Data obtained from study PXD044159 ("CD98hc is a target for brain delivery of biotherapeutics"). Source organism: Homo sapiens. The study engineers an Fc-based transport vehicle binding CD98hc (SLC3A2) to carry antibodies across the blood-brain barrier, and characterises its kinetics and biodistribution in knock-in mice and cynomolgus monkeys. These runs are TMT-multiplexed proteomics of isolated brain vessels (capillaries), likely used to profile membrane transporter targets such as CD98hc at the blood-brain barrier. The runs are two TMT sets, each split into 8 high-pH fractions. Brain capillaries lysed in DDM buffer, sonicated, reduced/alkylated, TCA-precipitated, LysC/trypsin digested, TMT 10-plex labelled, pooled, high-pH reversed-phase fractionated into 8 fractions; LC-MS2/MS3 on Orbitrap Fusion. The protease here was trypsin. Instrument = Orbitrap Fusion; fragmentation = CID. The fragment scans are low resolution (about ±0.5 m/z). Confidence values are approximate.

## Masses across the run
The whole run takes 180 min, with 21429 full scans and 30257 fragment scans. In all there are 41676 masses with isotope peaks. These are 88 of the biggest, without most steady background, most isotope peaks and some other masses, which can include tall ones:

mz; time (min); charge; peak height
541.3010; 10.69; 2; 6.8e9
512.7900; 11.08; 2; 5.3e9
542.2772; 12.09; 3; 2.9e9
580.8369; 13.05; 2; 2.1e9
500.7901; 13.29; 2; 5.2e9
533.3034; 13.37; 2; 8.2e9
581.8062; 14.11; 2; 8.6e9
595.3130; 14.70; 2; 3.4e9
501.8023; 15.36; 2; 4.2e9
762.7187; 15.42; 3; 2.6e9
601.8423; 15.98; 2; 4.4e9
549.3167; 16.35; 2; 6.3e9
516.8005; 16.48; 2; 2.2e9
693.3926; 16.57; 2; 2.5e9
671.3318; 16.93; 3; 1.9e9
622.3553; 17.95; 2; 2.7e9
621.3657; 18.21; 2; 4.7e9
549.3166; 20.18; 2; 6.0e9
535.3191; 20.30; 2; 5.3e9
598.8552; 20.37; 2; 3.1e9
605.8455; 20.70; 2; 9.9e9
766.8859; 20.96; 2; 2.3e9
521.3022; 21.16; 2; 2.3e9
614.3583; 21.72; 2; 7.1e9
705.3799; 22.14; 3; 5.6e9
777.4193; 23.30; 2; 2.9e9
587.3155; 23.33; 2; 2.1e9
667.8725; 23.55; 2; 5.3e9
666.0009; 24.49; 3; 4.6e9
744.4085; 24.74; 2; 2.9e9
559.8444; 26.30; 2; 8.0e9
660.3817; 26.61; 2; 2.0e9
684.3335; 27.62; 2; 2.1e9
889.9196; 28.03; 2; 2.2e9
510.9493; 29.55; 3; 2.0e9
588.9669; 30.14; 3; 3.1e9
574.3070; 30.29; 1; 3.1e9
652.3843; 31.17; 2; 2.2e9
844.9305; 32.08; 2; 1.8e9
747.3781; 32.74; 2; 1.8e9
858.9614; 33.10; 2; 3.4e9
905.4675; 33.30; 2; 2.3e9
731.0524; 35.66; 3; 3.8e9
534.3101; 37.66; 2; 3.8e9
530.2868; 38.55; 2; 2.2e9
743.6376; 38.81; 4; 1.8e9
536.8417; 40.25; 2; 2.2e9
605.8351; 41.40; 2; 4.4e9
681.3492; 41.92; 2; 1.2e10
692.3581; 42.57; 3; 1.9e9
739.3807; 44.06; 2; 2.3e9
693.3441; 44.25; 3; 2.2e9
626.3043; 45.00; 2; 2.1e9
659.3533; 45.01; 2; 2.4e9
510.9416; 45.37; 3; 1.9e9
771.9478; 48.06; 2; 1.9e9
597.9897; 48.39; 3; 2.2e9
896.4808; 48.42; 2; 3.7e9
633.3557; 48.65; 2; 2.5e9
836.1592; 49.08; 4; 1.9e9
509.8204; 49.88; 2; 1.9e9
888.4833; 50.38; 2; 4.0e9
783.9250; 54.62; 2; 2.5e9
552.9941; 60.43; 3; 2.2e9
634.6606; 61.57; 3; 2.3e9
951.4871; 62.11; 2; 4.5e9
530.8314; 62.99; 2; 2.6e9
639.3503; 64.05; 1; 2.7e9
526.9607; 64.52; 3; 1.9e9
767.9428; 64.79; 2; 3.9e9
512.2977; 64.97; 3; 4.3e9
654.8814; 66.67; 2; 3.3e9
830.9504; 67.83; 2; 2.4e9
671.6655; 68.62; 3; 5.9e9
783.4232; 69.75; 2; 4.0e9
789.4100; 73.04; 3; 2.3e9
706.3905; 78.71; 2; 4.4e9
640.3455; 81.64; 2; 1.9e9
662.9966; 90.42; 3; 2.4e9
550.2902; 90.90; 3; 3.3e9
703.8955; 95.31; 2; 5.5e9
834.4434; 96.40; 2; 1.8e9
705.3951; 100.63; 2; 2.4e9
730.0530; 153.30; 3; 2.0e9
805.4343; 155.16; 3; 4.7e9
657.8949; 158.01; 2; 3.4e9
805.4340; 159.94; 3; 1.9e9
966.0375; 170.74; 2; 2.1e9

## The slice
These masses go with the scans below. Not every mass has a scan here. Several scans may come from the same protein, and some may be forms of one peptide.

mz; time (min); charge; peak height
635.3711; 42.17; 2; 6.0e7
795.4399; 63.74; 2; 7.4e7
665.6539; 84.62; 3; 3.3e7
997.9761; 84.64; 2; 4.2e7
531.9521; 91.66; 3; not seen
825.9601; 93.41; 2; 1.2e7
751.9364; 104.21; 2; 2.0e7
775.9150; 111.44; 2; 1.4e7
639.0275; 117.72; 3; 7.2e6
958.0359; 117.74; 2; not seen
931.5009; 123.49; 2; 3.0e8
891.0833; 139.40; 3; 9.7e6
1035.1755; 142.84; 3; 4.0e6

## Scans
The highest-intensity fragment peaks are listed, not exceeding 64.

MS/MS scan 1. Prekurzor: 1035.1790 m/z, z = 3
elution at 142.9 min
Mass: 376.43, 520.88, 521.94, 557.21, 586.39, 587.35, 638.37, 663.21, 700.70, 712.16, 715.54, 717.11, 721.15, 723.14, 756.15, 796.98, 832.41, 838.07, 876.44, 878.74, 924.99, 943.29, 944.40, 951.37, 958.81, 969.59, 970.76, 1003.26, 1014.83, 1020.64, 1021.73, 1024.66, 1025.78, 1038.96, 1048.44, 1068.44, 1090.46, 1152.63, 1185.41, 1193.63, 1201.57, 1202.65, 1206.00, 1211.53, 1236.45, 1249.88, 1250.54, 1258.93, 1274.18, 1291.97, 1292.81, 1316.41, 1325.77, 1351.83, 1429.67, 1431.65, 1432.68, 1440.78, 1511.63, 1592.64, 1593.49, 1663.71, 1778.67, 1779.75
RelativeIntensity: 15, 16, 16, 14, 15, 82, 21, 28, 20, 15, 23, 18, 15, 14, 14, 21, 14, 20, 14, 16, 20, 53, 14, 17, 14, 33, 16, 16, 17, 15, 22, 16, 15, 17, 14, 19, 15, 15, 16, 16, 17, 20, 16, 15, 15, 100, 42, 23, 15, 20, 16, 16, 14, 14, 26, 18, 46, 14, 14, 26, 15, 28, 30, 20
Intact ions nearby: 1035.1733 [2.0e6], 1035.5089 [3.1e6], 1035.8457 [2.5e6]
Proposed peptides:
* (tmt)-DSYSGDALYDLYADPDGSPATLPGGK(tmt) | 99%
From: APC membrane recruitment protein 2 (AMER2, Q8N7J2)
Assignments: y4 (587.35), y8 (969.59), y12 (1325.77), y13 (1440.78), y14 (1511.63), y15++ (838.07), y19++ (1090.46), y22++ (1211.53), b9 (1201.57), b10 (1316.41), b11 (1429.67), b12 (1592.64), b12++ (796.98), b13 (1663.71), b13++ (832.41), b14 (1778.67), b18++ (1068.44), b22++ (1258.93), b21-H2O++ (1193.63), b22-H2O++ (1249.88), y17-H2O++ or y17-NH3++ (943.29), b17++ or y18-H2O++ (1024.66), b21++ or y22-H2O++ (1202.65), y8 13C (970.76), b12 13C (1593.49), b14 13C (1779.75)

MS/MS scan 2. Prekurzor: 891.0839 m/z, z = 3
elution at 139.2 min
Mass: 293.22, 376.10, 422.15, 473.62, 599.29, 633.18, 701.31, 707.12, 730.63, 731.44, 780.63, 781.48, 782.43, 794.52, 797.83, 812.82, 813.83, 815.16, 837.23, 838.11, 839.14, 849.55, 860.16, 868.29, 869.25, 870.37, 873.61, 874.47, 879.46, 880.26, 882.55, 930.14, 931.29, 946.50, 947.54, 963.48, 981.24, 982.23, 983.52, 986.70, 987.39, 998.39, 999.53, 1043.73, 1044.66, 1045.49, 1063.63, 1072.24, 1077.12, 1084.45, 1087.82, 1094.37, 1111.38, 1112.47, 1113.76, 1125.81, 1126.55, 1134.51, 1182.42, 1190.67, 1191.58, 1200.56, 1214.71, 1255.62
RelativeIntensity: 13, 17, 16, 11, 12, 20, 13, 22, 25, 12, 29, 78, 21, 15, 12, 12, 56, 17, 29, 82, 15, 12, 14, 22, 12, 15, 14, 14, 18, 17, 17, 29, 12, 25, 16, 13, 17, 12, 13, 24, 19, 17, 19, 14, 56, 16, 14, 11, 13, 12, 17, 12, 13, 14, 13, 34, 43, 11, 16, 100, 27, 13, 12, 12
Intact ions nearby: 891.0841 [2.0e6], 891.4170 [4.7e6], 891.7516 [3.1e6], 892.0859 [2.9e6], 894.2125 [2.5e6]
Proposed peptides:
* YEEYDNAIITMMNHPTDAWK(tmt) | 99%
From: Clathrin heavy chain 1 (CLTC, Q00610)
Assignments: y1 (376.10), y3 (633.18), y6 (946.50), y6++ (473.62), y8++ (599.29), y11++ (780.63), y12++ (837.23), y15++ (986.70), y16++ (1043.73), y17++ (1125.81), b3 (422.15), b8 (998.39), b9 (1111.38), b8-NH3 (981.24), b9-NH3 (1094.37), y6 13C (947.54), b8-NH3 13C (982.23)

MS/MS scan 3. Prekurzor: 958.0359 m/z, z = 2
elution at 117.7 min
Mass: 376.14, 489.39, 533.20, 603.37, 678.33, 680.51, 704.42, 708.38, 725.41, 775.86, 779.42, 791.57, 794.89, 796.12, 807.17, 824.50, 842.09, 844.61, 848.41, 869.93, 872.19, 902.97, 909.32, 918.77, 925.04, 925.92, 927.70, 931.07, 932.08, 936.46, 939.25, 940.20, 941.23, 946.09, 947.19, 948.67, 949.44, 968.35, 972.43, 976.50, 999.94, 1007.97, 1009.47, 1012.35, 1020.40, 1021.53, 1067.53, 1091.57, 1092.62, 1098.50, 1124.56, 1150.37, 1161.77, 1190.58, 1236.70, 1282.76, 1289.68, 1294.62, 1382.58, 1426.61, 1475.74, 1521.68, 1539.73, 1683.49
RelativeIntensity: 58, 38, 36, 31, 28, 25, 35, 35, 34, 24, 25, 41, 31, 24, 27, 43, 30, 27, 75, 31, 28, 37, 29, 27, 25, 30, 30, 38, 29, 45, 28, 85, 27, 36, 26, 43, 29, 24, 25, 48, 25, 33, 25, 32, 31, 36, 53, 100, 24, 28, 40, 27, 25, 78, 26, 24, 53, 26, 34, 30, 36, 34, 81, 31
Proposed peptides:
* VNIIGEVVDQGSTNLK(tmt) | 99%
From: Gamma-adducin (ADD3, Q9UEY8)
Assignments: y1 (376.14), y2 (489.39), y3 (603.37), y4 (704.42), y5 (791.57), y6 (848.41), y7 (976.50), y8 (1091.57), y9 (1190.58), y10 (1289.68), y12 (1475.74), y13++ (794.89), b7 (725.41), b8 (824.50), b10 (1067.53), b11 (1124.56), b14 (1426.61), b15 (1539.73), b7-NH3 (708.38), b13-H2O (1294.62), parent-H2O++ (948.67), y8 13C (1092.62)

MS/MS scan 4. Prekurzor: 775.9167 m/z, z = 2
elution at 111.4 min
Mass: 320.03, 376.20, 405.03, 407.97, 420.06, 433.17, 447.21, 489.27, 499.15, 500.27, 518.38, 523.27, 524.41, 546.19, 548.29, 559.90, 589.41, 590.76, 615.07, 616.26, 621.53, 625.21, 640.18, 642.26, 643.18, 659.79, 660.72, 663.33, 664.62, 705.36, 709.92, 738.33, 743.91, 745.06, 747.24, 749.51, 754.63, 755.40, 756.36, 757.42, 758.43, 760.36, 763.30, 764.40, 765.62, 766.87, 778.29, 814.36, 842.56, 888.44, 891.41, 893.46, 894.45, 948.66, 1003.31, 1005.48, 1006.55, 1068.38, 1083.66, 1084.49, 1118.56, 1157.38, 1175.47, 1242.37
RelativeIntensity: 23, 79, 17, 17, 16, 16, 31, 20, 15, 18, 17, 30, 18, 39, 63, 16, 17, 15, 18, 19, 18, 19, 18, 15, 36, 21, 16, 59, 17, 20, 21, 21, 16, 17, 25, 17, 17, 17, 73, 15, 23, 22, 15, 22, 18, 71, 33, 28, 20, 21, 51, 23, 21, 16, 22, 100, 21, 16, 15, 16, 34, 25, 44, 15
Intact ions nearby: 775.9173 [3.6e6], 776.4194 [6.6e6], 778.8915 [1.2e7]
Proposed peptides:
* FGDLLNIDDTAK(tmt) | 99%
From: Sorbin and SH3 domain-containing protein 1 (SORBS1, Q9BX66)
Assignments: y1 (376.20), y2 (447.21), y3 (548.29), y4 (663.33), y5 (778.29), y6 (891.41), y7 (1005.48), y8 (1118.56), y8++ (559.90), y9++ (616.26), b3 (320.03), b4 (433.17), b5 (546.19), b8 (888.44), b9 (1003.31), b11 (1175.47), y5-H2O (760.36), b6-H2O (642.26), b7-H2O (755.40), b7-NH3 (756.36), b11-H2O (1157.38), a4 (405.03), parent-H2O++ (766.87), b7-NH3 13C (757.42), y7 13C (1006.55)

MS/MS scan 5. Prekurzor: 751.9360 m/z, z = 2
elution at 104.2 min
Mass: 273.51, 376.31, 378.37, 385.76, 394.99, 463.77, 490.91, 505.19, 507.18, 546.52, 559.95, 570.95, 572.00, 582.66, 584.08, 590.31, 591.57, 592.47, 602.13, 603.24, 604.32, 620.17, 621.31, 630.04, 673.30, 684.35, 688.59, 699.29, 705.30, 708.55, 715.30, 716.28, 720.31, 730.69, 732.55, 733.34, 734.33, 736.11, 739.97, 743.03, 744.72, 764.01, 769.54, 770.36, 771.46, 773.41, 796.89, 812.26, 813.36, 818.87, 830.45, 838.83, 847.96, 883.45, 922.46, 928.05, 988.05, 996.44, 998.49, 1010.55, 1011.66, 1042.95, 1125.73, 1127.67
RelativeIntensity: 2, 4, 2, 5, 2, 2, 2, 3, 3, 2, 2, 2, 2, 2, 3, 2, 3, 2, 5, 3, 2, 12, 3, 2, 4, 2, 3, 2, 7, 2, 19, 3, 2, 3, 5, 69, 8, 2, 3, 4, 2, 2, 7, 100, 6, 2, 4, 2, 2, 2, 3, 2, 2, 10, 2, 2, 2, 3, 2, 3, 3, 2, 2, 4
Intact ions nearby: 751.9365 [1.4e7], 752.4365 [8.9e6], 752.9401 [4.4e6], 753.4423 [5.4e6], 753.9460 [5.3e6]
Proposed peptides:
* TYIELLPPAEK(tmt) | 99%
From: Sorbin and SH3 domain-containing protein 1 (SORBS1, Q9BX66)
Assignments: y1 (376.31), y2 (505.19), y4 (673.30), y5 (770.36), y6 (883.45), b4 (507.18), b5 (620.17), b6 (733.34), b7 (830.45), b9 (998.49), b6-H2O (715.30), a6 (705.30), b5 13C (621.31), b6-H2O 13C (716.28), b6 13C (734.33), y5 13C (771.46)

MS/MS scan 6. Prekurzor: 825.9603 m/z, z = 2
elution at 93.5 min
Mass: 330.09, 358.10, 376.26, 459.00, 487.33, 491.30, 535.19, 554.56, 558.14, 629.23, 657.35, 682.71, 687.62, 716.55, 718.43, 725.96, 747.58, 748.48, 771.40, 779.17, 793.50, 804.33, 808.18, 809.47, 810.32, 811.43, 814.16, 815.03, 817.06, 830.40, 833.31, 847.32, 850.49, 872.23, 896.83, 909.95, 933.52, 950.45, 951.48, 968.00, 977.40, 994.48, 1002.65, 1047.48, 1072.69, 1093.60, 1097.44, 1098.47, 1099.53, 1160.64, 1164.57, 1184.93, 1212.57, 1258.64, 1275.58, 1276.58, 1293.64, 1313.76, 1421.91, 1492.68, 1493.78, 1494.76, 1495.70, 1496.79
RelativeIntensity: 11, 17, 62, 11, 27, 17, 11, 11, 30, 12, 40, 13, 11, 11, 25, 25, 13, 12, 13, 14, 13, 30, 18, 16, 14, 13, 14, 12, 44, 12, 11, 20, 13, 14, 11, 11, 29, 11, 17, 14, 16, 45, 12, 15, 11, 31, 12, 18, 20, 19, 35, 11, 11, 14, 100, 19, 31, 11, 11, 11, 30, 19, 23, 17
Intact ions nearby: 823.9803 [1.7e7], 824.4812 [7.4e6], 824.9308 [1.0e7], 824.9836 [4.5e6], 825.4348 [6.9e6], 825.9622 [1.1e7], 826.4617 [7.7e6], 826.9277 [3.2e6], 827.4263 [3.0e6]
Proposed peptides:
* (tmt)-QEAVFENLDK(tmt) | 99%
From: Sulfide:quinone oxidoreductase, mitochondrial (SQOR, Q9Y6N5)
Assignments: y1 (376.26), y2 (491.30), y4 (718.43), y5 (847.32), y6 (994.48), y7 (1093.60), y8 (1164.57), y9 (1293.64), b1 (358.10), b2 (487.33), b3 (558.14), b4 (657.35), b5 (804.33), b6 (933.52), b7 (1047.48), b8 (1160.64), b9 (1275.58), y5-NH3 (830.40), b9-NH3 (1258.64), a1 (330.09), parent-H2O++ (817.06)

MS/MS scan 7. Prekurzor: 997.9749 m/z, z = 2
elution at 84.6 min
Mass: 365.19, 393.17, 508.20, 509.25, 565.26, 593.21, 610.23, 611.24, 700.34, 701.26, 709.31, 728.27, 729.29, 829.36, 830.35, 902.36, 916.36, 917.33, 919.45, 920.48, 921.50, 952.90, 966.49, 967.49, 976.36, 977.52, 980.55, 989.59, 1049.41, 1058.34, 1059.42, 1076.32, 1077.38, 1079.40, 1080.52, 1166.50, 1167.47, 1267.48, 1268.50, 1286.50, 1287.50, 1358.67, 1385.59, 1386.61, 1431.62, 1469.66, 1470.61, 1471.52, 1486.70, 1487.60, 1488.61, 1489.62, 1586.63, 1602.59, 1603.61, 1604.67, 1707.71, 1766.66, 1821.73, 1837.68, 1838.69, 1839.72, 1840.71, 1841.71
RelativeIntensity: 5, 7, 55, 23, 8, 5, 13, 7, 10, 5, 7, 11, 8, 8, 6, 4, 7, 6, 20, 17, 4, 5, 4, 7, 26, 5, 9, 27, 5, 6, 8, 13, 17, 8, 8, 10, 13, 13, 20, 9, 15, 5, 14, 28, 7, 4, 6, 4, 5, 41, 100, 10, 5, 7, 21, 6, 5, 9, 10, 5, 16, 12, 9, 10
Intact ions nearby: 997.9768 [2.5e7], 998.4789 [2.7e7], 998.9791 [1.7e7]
Proposed peptides:
* (tmt)-YDGYTSC(cam)PLVTGYNR | 99%
From: Sulfide:quinone oxidoreductase, mitochondrial (SQOR, Q9Y6N5)
Assignments: y5 (610.23), y6 (709.31), y8 (919.45), y9 (1079.40), y10 (1166.50), y11 (1267.48), y13 (1487.60), y14 (1602.59), b1 (393.17), b2 (508.20), b3 (565.26), b4 (728.27), b5 (829.36), b6 (916.36), b7 (1076.32), b9 (1286.50), b10 (1385.59), b11 (1486.70), y5-NH3 (593.21), y8-NH3 (902.36), y13-H2O (1469.66), y13-NH3 (1470.61), b7-H2O (1058.34), b9-H2O (1268.50), a1 (365.19), a4 (700.34), y13-NH3 13C (1471.52)

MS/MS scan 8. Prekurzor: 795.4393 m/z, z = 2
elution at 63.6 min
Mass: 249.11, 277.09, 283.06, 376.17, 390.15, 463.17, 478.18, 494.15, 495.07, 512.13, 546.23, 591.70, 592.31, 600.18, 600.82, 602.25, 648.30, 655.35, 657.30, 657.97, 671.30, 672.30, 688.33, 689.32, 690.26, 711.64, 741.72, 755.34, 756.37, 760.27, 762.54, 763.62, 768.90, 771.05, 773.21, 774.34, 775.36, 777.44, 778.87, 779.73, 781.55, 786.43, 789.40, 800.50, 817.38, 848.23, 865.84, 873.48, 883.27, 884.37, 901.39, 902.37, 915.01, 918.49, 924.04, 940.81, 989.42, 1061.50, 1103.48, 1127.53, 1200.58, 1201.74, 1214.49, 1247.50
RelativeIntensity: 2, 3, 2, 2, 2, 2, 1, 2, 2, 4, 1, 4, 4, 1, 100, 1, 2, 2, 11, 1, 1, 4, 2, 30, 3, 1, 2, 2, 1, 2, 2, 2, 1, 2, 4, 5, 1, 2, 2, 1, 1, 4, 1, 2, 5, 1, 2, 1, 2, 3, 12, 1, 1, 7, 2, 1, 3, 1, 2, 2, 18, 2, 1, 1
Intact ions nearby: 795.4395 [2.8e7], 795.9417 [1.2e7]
Proposed peptides:
* YLIPNATQPESK(tmt) | 99%
From: 14-3-3 protein beta/alpha (YWHAB, P31946)
Assignments: y2 (463.17), y3 (592.31), y4 (689.32), y5 (817.38), y6 (918.49), y7 (989.42), y9 (1200.58), y9++ (600.82), y10++ (657.30), b2 (277.09), b3 (390.15), b7 (773.21), b8 (901.39), y9-H2O++ (591.70), b8-H2O (883.27), b8-NH3 (884.37), a2 (249.11), parent-H2O++ (786.43), y4 13C (690.26), b8 13C (902.37), y9 13C (1201.74)

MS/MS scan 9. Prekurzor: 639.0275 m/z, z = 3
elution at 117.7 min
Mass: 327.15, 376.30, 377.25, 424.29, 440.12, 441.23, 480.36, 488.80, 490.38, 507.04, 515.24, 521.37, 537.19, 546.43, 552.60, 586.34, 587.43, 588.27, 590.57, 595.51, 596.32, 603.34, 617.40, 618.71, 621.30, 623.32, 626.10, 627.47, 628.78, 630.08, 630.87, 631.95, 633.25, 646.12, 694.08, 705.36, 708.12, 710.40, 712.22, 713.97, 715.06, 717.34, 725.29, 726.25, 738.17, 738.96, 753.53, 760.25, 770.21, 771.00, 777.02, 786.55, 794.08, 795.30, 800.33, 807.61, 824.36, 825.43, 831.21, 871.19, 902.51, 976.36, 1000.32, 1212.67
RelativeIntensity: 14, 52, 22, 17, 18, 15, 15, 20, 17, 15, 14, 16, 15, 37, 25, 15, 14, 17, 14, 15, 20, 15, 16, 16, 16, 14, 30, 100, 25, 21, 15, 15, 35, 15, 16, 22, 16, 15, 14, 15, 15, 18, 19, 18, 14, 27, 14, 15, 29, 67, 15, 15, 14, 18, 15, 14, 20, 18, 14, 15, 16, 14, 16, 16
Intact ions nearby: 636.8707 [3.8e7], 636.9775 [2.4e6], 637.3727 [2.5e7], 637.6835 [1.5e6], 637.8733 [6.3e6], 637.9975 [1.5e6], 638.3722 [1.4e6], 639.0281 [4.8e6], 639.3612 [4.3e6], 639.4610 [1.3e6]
The same neutral mass as scan 3, at another charge and at about the same time. Recurring here: scan 3's b7, b8, y1, y3 and y7.
Proposed peptides:
* VNIIGEVVDQGSTNLK(tmt) | 99%
From: Gamma-adducin (ADD3, Q9UEY8)
Assignments: y1 (376.30), y3 (603.34), y7 (976.36), y8++ (546.43), b3 (327.15), b4 (440.12), b6 (626.10), b7 (725.29), b8 (824.36), b14++ (713.97), b15++ (770.21), parent-H2O+++ (633.25)

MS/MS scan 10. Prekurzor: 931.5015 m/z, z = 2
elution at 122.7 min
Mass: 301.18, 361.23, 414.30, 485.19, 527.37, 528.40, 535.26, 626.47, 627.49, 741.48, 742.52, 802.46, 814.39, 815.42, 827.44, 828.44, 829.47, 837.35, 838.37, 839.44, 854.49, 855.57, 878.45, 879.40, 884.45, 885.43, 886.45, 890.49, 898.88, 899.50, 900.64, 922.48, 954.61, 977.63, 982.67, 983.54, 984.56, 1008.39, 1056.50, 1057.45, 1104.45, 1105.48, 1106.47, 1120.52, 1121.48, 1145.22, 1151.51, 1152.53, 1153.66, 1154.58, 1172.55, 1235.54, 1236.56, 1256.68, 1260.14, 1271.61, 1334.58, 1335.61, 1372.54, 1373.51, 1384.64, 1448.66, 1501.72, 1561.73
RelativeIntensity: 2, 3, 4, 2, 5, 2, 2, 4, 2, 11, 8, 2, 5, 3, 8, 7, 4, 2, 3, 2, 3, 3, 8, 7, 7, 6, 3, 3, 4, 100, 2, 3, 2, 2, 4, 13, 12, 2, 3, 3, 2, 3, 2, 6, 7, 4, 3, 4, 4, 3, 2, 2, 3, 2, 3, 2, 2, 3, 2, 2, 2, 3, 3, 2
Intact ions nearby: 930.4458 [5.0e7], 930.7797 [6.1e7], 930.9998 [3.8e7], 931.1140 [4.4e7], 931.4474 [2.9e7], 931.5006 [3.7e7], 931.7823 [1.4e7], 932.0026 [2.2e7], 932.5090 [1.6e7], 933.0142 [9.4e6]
Proposed peptides: no reliable match

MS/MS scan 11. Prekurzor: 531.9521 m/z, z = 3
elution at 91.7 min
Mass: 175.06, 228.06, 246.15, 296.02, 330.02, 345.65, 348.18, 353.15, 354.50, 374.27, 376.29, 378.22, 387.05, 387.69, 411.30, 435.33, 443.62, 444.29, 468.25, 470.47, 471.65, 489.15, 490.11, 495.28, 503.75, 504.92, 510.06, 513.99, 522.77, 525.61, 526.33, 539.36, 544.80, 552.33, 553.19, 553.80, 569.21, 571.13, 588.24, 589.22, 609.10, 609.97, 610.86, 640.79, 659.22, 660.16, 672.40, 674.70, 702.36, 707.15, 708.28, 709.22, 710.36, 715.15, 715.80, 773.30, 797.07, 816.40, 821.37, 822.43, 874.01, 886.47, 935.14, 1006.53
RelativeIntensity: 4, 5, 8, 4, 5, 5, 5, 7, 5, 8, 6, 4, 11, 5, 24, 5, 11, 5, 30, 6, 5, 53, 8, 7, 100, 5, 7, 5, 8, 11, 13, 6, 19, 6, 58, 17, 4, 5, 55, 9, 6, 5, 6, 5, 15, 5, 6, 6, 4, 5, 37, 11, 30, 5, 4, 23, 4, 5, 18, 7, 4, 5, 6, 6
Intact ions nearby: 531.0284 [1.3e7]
Proposed peptides:
* (tmt)-EYSVLNAVDQAR | 99%
From: Utrophin (UTRN, P46939)
Assignments: y1 (175.06), y2 (246.15), y3 (374.27), y4 (489.15), y5 (588.24), y6 (659.22), y6++ (330.02), y7 (773.30), y7++ (387.05), y8 (886.47), y8++ (443.62), b4 (708.28), b5 (821.37), b5++ (411.30), b6++ (468.25), b7 (1006.53), b7++ (503.75), b8++ (553.19), b9++ (610.86), b11++ (710.36), y2-H2O (228.06), b8-H2O++ or b8-NH3++ (544.80), y4 13C (490.11), y5 13C (589.22), y6 13C (660.16), b4 13C (709.22), b5 13C (822.43)

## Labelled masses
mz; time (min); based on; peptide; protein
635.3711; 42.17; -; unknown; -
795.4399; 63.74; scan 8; YLIPNATQPESK(tmt); YWHAB
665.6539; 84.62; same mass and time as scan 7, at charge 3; (tmt)-YDGYTSC(cam)PLVTGYNR; SQOR
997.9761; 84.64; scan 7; (tmt)-YDGYTSC(cam)PLVTGYNR; SQOR
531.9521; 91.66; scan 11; (tmt)-EYSVLNAVDQAR; UTRN
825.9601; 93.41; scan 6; (tmt)-QEAVFENLDK(tmt); SQOR
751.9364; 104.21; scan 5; TYIELLPPAEK(tmt); SORBS1
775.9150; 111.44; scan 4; FGDLLNIDDTAK(tmt); SORBS1
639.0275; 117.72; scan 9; VNIIGEVVDQGSTNLK(tmt); ADD3
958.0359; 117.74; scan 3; VNIIGEVVDQGSTNLK(tmt); ADD3
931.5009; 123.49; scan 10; unknown; -
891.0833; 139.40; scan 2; YEEYDNAIITMMNHPTDAWK(tmt); CLTC
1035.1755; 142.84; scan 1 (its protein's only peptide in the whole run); (tmt)-DSYSGDALYDLYADPDGSPATLPGGK(tmt); AMER2 (rests on one peptide)

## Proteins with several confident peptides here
- Scans 4 and 5: 2 peptides of Sorbin and SH3 domain-containing protein 1 (SORBS1, Q9BX66). These scans cover residues 777-788 and 845-855 of its 1292 residues.
- Scans 6 and 7: 2 peptides of Sulfide:quinone oxidoreductase, mitochondrial (SQOR, Q9Y6N5). These scans cover residues 271-280 and 373-387 of its 450 residues.